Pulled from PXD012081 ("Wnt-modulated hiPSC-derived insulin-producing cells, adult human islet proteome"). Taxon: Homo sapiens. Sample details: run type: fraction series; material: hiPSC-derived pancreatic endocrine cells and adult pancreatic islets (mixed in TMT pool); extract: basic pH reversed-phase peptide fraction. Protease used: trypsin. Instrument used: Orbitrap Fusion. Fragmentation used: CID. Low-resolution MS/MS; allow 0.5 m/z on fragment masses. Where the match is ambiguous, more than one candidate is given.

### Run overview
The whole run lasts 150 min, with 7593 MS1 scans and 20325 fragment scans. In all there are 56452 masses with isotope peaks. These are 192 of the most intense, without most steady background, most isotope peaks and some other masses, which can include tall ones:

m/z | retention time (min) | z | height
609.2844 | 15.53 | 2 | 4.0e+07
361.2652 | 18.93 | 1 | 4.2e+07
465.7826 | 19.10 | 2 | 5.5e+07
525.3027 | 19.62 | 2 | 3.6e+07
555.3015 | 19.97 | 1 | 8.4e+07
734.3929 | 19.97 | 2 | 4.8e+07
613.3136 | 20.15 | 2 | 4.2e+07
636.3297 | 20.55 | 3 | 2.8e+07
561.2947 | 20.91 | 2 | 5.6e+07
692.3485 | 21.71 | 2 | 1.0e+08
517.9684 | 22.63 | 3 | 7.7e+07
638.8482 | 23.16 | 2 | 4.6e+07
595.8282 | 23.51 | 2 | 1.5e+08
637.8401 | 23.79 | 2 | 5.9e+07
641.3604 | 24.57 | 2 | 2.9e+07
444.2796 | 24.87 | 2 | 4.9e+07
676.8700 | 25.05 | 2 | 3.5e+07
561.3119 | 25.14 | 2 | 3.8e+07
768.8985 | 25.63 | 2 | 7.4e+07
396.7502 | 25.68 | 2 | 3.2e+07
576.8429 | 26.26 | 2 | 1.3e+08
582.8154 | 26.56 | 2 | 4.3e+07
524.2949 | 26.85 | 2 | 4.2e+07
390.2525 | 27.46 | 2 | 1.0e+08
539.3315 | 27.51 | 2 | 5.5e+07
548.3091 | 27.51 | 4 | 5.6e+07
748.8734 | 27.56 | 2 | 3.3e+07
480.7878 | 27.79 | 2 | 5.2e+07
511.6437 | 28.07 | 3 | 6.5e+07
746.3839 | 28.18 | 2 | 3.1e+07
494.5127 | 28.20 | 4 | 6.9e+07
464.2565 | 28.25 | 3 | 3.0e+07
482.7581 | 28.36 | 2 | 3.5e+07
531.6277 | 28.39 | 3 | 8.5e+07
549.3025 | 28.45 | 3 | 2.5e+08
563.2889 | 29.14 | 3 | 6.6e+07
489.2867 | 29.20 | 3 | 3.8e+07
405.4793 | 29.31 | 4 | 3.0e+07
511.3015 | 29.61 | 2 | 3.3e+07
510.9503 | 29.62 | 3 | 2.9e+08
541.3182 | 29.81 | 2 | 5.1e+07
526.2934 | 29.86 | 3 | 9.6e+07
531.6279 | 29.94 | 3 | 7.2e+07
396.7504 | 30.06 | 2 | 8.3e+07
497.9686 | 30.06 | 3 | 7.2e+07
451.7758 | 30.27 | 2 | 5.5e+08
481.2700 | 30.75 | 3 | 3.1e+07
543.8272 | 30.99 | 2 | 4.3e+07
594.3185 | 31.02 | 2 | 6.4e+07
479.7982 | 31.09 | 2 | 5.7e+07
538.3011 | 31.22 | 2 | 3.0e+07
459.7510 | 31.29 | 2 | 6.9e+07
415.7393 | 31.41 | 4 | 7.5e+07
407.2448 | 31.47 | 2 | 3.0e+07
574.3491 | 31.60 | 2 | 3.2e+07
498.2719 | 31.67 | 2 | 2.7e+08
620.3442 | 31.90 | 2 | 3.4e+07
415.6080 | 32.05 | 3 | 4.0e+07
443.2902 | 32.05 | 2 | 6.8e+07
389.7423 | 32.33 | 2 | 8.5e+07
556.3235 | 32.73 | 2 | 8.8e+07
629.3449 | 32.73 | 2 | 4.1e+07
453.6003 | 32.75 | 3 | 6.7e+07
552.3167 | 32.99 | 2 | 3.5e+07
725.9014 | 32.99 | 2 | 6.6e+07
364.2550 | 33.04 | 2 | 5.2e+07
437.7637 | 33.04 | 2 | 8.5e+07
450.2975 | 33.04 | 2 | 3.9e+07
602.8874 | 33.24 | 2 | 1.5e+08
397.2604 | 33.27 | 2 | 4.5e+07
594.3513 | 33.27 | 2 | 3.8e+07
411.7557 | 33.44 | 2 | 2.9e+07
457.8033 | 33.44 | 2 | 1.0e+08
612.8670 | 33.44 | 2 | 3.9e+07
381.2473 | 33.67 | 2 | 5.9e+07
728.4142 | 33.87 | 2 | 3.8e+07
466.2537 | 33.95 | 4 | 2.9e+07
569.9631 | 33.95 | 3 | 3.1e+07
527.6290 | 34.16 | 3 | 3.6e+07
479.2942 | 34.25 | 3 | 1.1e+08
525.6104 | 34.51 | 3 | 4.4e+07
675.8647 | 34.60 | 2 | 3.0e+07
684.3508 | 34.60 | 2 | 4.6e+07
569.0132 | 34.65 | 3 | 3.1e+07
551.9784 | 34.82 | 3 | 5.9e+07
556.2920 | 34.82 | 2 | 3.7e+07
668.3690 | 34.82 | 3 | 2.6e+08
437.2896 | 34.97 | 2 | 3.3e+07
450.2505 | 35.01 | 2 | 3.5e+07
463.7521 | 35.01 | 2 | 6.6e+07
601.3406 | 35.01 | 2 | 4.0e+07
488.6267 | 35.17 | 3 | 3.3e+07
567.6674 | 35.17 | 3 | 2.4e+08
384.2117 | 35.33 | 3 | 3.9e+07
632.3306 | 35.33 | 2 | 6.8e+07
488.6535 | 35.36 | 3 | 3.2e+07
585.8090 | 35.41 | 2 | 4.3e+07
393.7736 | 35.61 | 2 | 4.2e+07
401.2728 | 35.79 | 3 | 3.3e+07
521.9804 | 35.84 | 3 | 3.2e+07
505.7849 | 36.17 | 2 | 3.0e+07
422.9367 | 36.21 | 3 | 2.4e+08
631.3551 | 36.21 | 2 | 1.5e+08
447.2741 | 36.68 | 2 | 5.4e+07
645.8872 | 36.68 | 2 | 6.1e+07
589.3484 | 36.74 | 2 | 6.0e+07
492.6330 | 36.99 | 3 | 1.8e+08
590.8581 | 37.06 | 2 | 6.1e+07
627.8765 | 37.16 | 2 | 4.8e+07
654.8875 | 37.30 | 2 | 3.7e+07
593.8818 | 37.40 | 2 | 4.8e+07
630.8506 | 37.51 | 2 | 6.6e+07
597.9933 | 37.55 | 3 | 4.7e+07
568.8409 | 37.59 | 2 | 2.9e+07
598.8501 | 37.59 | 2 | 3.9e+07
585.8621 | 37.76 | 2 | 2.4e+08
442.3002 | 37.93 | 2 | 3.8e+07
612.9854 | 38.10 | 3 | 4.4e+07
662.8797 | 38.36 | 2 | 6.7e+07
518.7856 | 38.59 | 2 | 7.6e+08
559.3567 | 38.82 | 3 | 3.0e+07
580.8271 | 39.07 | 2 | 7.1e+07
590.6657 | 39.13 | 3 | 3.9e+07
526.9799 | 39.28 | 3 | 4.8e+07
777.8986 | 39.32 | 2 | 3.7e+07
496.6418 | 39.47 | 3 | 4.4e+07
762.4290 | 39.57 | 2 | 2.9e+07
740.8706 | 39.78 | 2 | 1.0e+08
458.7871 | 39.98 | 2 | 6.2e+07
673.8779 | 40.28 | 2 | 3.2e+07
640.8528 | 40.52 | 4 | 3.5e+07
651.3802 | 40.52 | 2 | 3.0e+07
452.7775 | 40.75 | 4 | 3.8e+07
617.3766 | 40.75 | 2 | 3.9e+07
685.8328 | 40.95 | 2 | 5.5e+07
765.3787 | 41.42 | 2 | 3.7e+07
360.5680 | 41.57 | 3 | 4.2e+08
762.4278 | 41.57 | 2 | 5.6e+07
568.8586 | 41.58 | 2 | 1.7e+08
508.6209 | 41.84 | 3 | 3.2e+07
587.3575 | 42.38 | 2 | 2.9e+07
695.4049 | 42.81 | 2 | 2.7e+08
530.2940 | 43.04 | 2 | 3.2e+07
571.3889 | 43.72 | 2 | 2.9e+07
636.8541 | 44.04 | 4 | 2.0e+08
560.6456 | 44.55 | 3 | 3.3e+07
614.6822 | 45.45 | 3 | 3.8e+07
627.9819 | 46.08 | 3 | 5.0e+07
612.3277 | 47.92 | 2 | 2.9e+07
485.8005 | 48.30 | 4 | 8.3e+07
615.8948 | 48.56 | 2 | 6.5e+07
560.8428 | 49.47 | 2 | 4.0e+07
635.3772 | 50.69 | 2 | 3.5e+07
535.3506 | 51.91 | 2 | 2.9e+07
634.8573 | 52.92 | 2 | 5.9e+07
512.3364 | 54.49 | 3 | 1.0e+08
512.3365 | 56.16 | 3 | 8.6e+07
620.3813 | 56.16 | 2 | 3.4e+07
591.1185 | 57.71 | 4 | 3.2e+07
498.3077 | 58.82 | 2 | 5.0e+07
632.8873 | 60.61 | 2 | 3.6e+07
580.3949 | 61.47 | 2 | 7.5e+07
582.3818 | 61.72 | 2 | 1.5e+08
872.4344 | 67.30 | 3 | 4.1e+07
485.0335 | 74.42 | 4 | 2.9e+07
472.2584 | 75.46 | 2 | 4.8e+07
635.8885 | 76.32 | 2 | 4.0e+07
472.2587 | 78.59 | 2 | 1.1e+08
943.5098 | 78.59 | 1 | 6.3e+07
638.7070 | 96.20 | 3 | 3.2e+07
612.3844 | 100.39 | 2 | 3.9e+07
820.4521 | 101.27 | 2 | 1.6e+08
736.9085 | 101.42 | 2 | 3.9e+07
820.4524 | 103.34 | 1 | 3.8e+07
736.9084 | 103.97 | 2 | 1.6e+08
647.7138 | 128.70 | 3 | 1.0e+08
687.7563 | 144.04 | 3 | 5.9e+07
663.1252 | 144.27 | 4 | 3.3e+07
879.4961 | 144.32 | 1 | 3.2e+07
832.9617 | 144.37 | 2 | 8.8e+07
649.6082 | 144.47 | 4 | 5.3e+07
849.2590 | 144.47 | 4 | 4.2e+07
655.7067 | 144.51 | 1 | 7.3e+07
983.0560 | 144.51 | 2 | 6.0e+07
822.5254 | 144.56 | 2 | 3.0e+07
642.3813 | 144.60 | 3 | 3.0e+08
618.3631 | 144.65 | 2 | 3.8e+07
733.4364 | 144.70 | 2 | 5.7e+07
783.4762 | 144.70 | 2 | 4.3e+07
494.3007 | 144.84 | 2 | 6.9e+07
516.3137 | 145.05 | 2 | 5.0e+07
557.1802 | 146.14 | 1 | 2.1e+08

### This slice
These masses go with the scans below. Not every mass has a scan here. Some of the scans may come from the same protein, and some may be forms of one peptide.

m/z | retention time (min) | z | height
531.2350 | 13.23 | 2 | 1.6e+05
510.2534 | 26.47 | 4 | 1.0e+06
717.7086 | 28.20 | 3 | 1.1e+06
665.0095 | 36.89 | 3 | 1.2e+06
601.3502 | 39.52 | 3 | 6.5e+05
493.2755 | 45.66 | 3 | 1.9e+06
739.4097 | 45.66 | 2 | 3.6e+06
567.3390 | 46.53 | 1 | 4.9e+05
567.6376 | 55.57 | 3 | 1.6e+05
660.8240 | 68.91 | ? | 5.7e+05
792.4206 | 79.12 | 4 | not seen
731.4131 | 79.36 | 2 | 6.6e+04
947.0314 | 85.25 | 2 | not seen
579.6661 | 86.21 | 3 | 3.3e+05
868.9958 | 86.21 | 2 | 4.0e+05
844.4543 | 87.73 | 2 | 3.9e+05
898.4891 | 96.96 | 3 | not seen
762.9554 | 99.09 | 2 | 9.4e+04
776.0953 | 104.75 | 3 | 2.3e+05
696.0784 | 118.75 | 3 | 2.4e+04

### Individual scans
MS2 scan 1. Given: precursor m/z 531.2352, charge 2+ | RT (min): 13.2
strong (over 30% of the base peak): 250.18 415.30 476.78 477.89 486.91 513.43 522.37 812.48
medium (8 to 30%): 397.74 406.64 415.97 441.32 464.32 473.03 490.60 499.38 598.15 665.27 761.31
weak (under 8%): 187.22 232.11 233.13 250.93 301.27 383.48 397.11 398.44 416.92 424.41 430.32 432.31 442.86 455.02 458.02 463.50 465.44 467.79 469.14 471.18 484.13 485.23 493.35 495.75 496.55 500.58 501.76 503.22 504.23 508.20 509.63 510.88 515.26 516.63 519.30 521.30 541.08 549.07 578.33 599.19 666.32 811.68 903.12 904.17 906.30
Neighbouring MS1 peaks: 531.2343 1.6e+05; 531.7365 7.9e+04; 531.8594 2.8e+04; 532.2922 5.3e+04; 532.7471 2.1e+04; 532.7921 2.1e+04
Identified fragments: 250.18 [y_2 +C[+57.0215]A]; 397.11 [y_3 +M[+15.9949]]; 484.13 [y_4 +S]; 598.15 [y_6 +GG]; 761.31 [y_7 +Y]; 301.27 [b_1 +[+229.1629]-A]; 464.32 [b_2 +Y]; 521.30 [b_3 +G]; 578.33 [b_4 +G]; 665.27 [b_5 +S]; 812.48 [b_6 +M[+15.9949]]; 232.11 [y_2-H2O]; 493.35 [a_3]; 522.37 [precursor-H2O++]; 465.44 [b_2 isotope]; 599.19 [y_6 isotope]; 666.32 [b_5 isotope]
Call: [+229.1629]-AYGGSM[+15.9949]C[+57.0215]A, firm

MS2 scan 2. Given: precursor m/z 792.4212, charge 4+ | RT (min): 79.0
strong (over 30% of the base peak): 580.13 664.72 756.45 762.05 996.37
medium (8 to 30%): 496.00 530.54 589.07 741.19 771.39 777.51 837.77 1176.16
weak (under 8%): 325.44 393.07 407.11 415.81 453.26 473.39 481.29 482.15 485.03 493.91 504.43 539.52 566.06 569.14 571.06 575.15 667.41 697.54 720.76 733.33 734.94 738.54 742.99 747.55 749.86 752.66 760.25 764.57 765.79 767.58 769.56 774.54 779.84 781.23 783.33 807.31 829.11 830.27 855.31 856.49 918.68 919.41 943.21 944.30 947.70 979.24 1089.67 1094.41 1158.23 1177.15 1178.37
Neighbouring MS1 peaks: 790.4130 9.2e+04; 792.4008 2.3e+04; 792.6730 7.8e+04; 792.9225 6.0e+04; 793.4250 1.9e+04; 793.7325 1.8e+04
Identified fragments: 756.45 [y_10++]; 837.77 [y_11++ +Y]; 947.70 [y_13++ +GY]; 996.37 [y_14++ +P]; 664.72 [y_14+++]; 697.54 [y_15+++ +V]; 580.13 [b_3 +[+229.1629]-VNH]; 496.00 [b_6++ +SYC[+57.0215]]; 539.52 [b_7++ +S]; 589.07 [b_8++ +V]; 747.55 [b_11++ +PGY]; 771.39 [b_16+++]; 530.54 [b_7-H2O++]
Call: [+229.1629]-VNHSYC[+57.0215]SVPGYYPSNK[+229.1629]PGVEPK[+229.1629], firm

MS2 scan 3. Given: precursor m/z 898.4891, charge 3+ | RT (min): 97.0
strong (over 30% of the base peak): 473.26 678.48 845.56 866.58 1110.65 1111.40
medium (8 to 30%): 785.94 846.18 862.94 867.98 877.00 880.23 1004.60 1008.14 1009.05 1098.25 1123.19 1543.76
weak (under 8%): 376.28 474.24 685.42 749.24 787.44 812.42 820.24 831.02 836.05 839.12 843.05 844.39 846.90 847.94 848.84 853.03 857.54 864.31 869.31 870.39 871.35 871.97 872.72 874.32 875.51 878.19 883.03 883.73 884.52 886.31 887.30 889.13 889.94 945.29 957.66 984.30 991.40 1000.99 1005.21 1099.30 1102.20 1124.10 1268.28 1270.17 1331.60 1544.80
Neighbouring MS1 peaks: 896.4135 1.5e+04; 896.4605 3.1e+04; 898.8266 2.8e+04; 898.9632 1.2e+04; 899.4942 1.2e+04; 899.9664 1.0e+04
Identified fragments: 473.26 [y_2 +PK[+229.1629]]; 785.94 [y_10++]; 1008.14 [y_14++]; 1009.05 [b_7]; 1123.19 [b_8 +N]; 1004.60 [b_14++]; 1111.40 [b_16++ +PD]; 474.24 [y_2 isotope]; 1124.10 [b_8 isotope]
Call: [+229.1629]-LGYDPYANPPNYGK[+229.1629]PDPK[+229.1629], good

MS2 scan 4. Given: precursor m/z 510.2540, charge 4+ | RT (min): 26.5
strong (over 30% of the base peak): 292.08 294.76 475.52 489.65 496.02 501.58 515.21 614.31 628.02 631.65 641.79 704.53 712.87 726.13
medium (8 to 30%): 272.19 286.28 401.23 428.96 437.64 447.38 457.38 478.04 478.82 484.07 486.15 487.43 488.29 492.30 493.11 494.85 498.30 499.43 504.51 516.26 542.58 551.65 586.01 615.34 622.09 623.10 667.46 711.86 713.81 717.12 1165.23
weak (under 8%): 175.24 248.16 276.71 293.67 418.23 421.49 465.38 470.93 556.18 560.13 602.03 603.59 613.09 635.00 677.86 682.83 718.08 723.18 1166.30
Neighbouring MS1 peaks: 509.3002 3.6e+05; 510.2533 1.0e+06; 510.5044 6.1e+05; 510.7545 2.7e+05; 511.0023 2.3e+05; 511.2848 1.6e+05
Identified fragments: 175.24 [y_1 +R]; 272.19 [y_2 +P]; 294.76 [y_4++ +C[+57.0215]R]; 494.85 [y_7++ +DRE]; 551.65 [y_8++ +L]; 631.65 [y_9++ +C[+57.0215]]; 421.49 [y_9+++]; 712.87 [y_10++ +Y]; 475.52 [y_10+++]; 401.23 [b_2 +[+229.1629]-GN]; 515.21 [b_3 +N]; 614.31 [b_4 +V]; 726.13 [b_10++]; 498.30 [b_3-NH3]; 487.43 [a_3]; 717.12 [b_10-H2O++ or y_5]; 516.26 [b_3 isotope]; 615.34 [b_4 isotope]
Call: [+229.1629]-GNNVYC[+57.0215]LDREC[+57.0215]RPR, firm

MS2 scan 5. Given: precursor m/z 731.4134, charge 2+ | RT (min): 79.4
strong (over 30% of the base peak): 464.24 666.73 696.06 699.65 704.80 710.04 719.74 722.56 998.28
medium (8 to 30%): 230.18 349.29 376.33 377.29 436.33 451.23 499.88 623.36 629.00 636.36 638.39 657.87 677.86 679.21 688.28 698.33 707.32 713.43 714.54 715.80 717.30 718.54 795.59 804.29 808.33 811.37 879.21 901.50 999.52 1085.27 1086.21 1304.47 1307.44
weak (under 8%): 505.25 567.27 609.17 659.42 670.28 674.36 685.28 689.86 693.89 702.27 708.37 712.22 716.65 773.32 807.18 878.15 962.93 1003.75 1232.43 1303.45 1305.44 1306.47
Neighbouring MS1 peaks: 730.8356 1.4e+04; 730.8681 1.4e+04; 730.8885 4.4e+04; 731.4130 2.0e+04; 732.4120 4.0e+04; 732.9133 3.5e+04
Identified fragments: 376.33 [y_1 +K[+229.1629]]; 505.25 [y_2 +E]; 636.36 [y_3 +M]; 707.32 [y_4 +A]; 804.29 [y_5 +P]; 901.50 [y_6 +P]; 451.23 [y_6++]; 998.28 [y_7 +P]; 499.88 [y_7++]; 377.29 [b_1 +[+229.1629]-F]; 464.24 [b_2 +S]; 808.33 [b_6-H2O]; 349.29 [a_1]; 436.33 [a_2]; 722.56 [precursor-H2O++]
Call: [+229.1629]-FSPPPAMEK[+229.1629], firm

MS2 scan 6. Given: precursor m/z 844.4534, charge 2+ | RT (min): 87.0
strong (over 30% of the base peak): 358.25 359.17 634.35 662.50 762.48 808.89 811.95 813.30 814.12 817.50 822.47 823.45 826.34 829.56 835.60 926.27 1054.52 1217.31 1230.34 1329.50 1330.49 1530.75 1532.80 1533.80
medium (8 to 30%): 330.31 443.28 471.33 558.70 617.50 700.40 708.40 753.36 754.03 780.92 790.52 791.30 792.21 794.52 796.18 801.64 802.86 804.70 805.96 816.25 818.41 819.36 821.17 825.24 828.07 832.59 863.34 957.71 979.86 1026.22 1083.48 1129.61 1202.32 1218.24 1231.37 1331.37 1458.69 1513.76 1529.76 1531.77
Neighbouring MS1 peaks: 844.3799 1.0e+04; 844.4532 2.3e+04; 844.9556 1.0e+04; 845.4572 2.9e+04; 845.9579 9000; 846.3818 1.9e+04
Identified fragments: 662.50 [y_6]; 825.24 [y_7 +Y]; 926.27 [y_8 +T]; 1054.52 [y_9 +Q]; 1217.31 [y_10 +Y]; 1330.49 [y_11 +I]; 358.25 [b_1 +[+229.1629]-Q]; 471.33 [b_2 +I]; 634.35 [b_3 +Y]; 762.48 [b_4 +Q]; 863.34 [b_5 +T]; 1083.48 [b_7 +YG]; 1230.34 [b_8 +F]; 1329.50 [b_9 +V]; 1513.76 [b_11 +PS]; 330.31 [a_1]; 443.28 [a_2]; 835.60 [precursor-H2O++]; 1218.24 [y_10 isotope]; 1231.37 [b_8 isotope]; 1331.37 [y_11 isotope]
Call: [+229.1629]-QIYQTYGFVPSR, firm

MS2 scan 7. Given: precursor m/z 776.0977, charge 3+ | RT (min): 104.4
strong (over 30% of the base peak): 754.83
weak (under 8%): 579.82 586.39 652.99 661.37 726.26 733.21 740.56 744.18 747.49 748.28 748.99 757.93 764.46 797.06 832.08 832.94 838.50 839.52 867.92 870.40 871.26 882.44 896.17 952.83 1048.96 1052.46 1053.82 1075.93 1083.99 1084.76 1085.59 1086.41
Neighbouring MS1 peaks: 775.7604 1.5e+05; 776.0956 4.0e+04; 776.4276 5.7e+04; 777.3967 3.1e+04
Identified fragments: 870.40 [y_13++]; 586.39 [b_3 +[+229.1629]-QLD]; 747.49 [b_9++]
Call: [+229.1629]-QLDFNSSK[+229.1629]DVAVM[+15.9949]QLR at M+1, tentative

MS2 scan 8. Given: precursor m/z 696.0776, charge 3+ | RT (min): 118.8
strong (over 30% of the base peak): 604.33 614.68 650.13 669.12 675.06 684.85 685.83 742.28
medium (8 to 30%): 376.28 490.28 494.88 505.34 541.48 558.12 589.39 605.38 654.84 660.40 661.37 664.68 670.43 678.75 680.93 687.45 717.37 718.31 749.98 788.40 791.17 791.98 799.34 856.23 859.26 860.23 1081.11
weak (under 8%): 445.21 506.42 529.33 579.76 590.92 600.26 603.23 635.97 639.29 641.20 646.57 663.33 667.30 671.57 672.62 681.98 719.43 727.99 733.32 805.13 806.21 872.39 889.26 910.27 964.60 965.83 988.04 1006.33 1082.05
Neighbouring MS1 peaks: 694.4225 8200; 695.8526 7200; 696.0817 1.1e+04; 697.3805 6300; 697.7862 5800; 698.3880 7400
Identified fragments: 376.28 [y_1 +K[+229.1629]]; 505.34 [y_2 +E]; 604.33 [y_3 +V]; 717.37 [y_4 +I]; 788.40 [y_5 +A]; 859.26 [y_6 +A]; 529.33 [b_8++]; 558.12 [b_9++ +G]; 614.68 [b_10++ +L]; 650.13 [b_11++ +A]; 685.83 [b_12++ +A]; 742.28 [b_13++ +I]; 856.23 [b_15++ +VE]; 639.29 [b_4-NH3]; 506.42 [y_2 isotope]; 605.38 [y_3 isotope]
Call: [+229.1629]-RAAQLC[+57.0215]GAGLAAIVEK[+229.1629], firm

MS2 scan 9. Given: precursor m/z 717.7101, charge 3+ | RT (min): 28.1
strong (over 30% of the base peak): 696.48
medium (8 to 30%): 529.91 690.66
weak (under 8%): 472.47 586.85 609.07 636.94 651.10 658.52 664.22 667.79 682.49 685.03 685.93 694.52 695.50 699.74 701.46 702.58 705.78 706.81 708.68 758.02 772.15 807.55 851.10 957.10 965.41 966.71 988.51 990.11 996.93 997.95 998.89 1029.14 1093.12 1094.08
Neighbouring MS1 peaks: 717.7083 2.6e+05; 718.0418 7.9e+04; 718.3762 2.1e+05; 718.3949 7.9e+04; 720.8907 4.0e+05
Identified fragments: 472.47 [b_4++]; 529.91 [b_5++ +D]; 651.10 [b_7++ +NQ]; 772.15 [b_9++ +EI]; 807.55 [b_10++ +A]
Call: [+229.1629]-QIK[+229.1629]DDNQEIASM[+15.9949]ER, firm

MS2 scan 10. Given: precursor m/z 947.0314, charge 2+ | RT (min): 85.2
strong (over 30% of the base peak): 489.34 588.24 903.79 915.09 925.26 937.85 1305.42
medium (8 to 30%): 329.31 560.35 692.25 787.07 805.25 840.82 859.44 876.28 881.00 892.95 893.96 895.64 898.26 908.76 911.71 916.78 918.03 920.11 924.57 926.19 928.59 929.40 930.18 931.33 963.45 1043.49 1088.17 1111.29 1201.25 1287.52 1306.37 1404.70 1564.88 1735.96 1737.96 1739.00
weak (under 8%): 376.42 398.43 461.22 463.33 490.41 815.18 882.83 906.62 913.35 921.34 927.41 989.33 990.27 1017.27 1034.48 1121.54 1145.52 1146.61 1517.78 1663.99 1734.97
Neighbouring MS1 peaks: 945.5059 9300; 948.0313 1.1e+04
Identified fragments: 463.33 [y_2 +SK[+229.1629]]; 692.25 [y_5 +GTA]; 805.25 [y_6 +L]; 876.28 [y_7 +A]; 963.45 [y_8 +S]; 1034.48 [y_9 +A]; 1121.54 [y_10 +S]; 1305.42 [y_12 +PS]; 1404.70 [y_13 +V]; 1564.88 [y_14 +C[+57.0215]]; 329.31 [b_1 +[+229.1629]-V]; 489.34 [b_2 +C[+57.0215]]; 588.24 [b_3 +V]; 1017.27 [b_8]; 1517.78 [b_14]; 1287.52 [y_12-H2O]; 913.35 [b_7-NH3]; 461.22 [a_2]; 560.35 [a_3]; 989.33 [a_8]; 859.44 [b_6 or y_7-NH3]; 937.85 [precursor-H2O++]; 490.41 [b_2 isotope]; 1306.37 [y_12 isotope]
Call: [+229.1629]-VC[+57.0215]VPSSASALGTASK[+229.1629], firm

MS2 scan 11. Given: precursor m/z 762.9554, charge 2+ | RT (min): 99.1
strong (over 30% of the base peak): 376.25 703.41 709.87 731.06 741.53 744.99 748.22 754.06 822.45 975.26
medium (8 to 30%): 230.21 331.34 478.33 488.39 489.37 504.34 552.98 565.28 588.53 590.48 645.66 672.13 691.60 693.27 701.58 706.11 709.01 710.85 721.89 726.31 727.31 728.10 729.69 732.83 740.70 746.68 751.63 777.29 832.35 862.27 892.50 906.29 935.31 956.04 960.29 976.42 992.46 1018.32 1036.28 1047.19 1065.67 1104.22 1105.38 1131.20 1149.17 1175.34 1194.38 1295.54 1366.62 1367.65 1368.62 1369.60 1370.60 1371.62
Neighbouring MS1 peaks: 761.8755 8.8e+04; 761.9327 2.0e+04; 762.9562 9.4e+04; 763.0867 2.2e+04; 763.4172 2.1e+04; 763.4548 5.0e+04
Identified fragments: 376.25 [y_1 +K[+229.1629]]; 489.37 [y_2 +L]; 590.48 [y_3 +T]; 703.41 [y_4 +L]; 832.35 [y_5 +E]; 960.29 [y_6 +Q]; 1194.38 [y_8 +FS]; 331.34 [b_1 +[+229.1629]-T]; 478.33 [b_2 +F]; 565.28 [b_3 +S]; 693.27 [b_4 +Q]; 822.45 [b_5 +E]; 935.31 [b_6 +L]; 1036.28 [b_7 +T]; 1018.32 [b_7-H2O]; 754.06 [precursor-H2O++]
Call: [+229.1629]-TFSQELTLK[+229.1629], firm

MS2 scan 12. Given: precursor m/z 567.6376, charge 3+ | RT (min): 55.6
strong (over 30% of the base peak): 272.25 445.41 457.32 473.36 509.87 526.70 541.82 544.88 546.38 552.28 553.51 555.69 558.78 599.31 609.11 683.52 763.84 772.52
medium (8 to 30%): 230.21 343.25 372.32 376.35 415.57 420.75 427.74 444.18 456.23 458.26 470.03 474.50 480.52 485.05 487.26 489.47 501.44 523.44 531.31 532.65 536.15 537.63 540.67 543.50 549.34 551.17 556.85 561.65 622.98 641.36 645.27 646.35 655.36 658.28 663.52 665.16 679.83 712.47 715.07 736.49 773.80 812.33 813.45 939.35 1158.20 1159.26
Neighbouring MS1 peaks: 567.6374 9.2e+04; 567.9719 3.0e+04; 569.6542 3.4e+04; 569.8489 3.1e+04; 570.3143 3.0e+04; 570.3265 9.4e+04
Identified fragments: 444.18 [y_3 +LRR]; 543.50 [y_4 +V]; 272.25 [y_4++]; 658.28 [y_5 +D]; 445.41 [y_7++ +C[+57.0215]A]; 509.87 [y_8++ +E]; 622.98 [y_10++ +PE]; 679.83 [y_11++ +N]; 343.25 [b_1 +[+229.1629]-L]; 457.32 [b_2 +N]; 683.52 [b_4 +PE]; 812.33 [b_5 +E]; 763.84 [b_11++]; 641.36 [y_5-NH3]; 655.36 [a_4]; 458.26 [b_2 isotope]; 813.45 [b_5 isotope]
Call: [+229.1629]-LNPEEC[+57.0215]ADVLRR, firm

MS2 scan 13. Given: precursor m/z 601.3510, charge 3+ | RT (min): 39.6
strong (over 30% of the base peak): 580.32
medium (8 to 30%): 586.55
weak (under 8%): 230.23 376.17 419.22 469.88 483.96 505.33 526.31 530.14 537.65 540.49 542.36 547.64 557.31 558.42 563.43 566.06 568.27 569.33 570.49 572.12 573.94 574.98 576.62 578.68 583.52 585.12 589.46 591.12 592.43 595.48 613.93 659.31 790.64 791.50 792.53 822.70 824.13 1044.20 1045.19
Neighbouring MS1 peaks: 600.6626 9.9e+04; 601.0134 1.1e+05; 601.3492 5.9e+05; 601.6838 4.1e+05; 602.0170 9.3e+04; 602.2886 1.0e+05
Identified fragments: 376.17 [y_1 +K[+229.1629]]; 540.49 [b_5++]; 613.93 [b_6++ +M[+15.9949]]; 595.48 [precursor-H2O+++]
Call: [+229.1629]-K[+229.1629]YSEIM[+15.9949]AEK[+229.1629], good

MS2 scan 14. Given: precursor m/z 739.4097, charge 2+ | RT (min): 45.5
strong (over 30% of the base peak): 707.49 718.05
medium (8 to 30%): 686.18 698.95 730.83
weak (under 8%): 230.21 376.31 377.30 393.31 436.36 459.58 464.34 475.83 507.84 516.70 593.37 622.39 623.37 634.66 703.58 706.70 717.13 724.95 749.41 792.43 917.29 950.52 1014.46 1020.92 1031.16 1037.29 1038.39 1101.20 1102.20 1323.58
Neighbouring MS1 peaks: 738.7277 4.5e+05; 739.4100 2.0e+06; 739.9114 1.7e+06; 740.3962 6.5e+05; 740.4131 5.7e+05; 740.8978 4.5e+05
Relative to scan 5, the neutral mass is about 15.99 Da heavier. Shared peaks include scan 5's b_1 and b_2. Moved by the same mass, divided by the ion's charge: scan 5's y_7 to 1014.46, y_7++ to 507.84.
Identified fragments: 1014.46 [y_7]; 507.84 [y_7++]; 377.30 [b_1 +[+229.1629]-F]; 464.34 [b_2 +S]
Call: [+229.1629]-FSPPPAM[+15.9949]EK[+229.1629], good

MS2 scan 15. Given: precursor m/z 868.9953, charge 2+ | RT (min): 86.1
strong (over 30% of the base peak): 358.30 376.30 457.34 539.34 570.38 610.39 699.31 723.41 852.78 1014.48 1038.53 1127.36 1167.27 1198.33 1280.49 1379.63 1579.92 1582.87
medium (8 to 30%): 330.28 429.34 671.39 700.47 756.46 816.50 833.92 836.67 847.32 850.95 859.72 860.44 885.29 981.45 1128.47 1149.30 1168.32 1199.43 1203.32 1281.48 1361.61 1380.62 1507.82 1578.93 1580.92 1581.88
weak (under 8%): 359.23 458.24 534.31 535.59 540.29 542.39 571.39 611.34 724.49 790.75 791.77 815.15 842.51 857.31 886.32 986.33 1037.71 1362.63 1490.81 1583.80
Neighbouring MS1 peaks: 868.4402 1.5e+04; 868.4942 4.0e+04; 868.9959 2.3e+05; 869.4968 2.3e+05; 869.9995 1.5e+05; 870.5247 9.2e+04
Identified fragments: 376.30 [y_1 +K[+229.1629]]; 539.34 [y_2 +Y]; 610.39 [y_3 +A]; 723.41 [y_4 +I]; 852.78 [y_5 +E]; 981.45 [y_6 +E]; 1038.53 [y_7 +G]; 1167.27 [y_8 +E]; 1280.49 [y_9 +L]; 1379.63 [y_10 +V]; 457.34 [b_2 +[+229.1629]-QV]; 570.38 [b_3 +L]; 699.31 [b_4 +E]; 756.46 [b_5 +G]; 885.29 [b_6 +E]; 1014.48 [b_7 +E]; 1127.36 [b_8 +I]; 1361.61 [b_10 +AY]; 330.28 [a_1]; 429.34 [a_2]; 542.39 [a_3]; 671.39 [a_4]; 857.31 [a_6]; 358.30 [b_1 or y_1-H2O]; 859.72 [precursor-H2O++]; 458.24 [b_2 isotope]; 540.29 [y_2 isotope]; 571.39 [b_3 isotope]; 611.34 [y_3 isotope]; 700.47 [b_4 isotope]; 724.49 [y_4 isotope]; 886.32 [b_6 isotope]; 1128.47 [b_8 isotope]; 1168.32 [y_8 isotope]; 1281.48 [y_9 isotope]; 1380.62 [y_10 isotope]
Call: [+229.1629]-QVLEGEEIAYK[+229.1629], firm

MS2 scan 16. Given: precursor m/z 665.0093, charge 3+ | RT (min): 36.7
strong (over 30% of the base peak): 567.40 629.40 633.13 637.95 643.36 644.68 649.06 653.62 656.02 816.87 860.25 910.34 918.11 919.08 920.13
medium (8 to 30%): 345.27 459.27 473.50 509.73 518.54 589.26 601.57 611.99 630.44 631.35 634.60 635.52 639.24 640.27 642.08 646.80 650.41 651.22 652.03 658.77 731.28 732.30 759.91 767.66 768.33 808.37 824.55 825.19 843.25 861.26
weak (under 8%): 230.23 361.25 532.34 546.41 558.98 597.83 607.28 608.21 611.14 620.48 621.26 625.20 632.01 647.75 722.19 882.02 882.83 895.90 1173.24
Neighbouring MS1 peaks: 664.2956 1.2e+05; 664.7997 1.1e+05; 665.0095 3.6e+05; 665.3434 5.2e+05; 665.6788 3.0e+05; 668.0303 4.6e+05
Identified fragments: 361.25 [y_2 +WR]; 532.34 [y_4 +GN]; 732.30 [y_6 +SL]; 860.25 [y_7 +Q]; 768.33 [y_11++]; 825.19 [y_12++ +N]; 345.27 [b_1 +[+229.1629]-N[+0.9840]]; 459.27 [b_2 +N]; 546.41 [b_3 +S]; 509.73 [b_5++ +DK[+229.1629]]; 567.40 [b_6++ +D]; 631.35 [b_7++ +Q]; 731.28 [b_9++ +SL]; 759.91 [b_10++ +G]; 816.87 [b_11++ +N]; 910.34 [b_12++ +W]; 643.36 [b_4-H2O]; 808.37 [b_11-NH3++ or b_11-H2O++]; 861.26 [y_7 isotope]
Call: [+229.1629]-N[+0.9840]NSDK[+229.1629]DQSLGNWR, tentative / [+229.1629]-NN[+0.9840]SDK[+229.1629]DQSLGNWR, speculative
Positional isomers that this scan does not fully resolve.

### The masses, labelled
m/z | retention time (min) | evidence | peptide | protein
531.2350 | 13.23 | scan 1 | [+229.1629]-AYGGSM[+15.9949]C[+57.0215]A | RPL34
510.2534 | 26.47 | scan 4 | [+229.1629]-GNNVYC[+57.0215]LDREC[+57.0215]RPR | COPA
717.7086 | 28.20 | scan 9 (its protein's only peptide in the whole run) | [+229.1629]-QIK[+229.1629]DDNQEIASM[+15.9949]ER | IFT74 (rests on one peptide)
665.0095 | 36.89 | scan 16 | [+229.1629]-N[+0.9840]NSDK[+229.1629]DQSLGNWR (site uncertain) | LMNB2
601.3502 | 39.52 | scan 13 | [+229.1629]-K[+229.1629]YSEIM[+15.9949]AEK[+229.1629] | DNTTIP2
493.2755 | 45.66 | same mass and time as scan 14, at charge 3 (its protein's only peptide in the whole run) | [+229.1629]-FSPPPAM[+15.9949]EK[+229.1629] | PUDP (rests on one peptide)
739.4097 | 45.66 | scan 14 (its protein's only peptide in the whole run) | [+229.1629]-FSPPPAM[+15.9949]EK[+229.1629] | PUDP (rests on one peptide)
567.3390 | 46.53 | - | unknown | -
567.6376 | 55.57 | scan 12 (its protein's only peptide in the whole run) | [+229.1629]-LNPEEC[+57.0215]ADVLRR | WDR11 (rests on one peptide)
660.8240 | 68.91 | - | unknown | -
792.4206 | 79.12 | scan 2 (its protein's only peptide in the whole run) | [+229.1629]-VNHSYC[+57.0215]SVPGYYPSNK[+229.1629]PGVEPK[+229.1629] | PIAS4 (rests on one peptide)
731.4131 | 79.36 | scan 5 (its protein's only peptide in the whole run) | [+229.1629]-FSPPPAMEK[+229.1629] | PUDP (rests on one peptide)
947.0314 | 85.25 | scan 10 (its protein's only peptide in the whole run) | [+229.1629]-VC[+57.0215]VPSSASALGTASK[+229.1629] | CBL (rests on one peptide)
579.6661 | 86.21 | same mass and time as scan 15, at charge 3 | [+229.1629]-QVLEGEEIAYK[+229.1629] | LMNB2
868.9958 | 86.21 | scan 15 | [+229.1629]-QVLEGEEIAYK[+229.1629] | LMNB2
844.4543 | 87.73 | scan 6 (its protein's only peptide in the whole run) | [+229.1629]-QIYQTYGFVPSR | HSPA13 (rests on one peptide)
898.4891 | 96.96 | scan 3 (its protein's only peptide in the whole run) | [+229.1629]-LGYDPYANPPNYGK[+229.1629]PDPK[+229.1629] | TPST1 (rests on one peptide)
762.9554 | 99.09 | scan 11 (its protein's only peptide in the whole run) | [+229.1629]-TFSQELTLK[+229.1629] | ZNF813 (rests on one peptide)
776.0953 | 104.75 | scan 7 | [+229.1629]-QLDFNSSK[+229.1629]DVAVM[+15.9949]QLR at M+1 (uncertain) | COPA, if the peptide is right
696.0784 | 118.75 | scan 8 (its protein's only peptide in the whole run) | [+229.1629]-RAAQLC[+57.0215]GAGLAAIVEK[+229.1629] | HKDC1 (rests on one peptide)

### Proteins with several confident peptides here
- Scans 15 and 16: 2 peptides of Lamin-B2 (LMNB2, Q03252). These scans cover residues 490-502 and 506-516 of its 620 residues.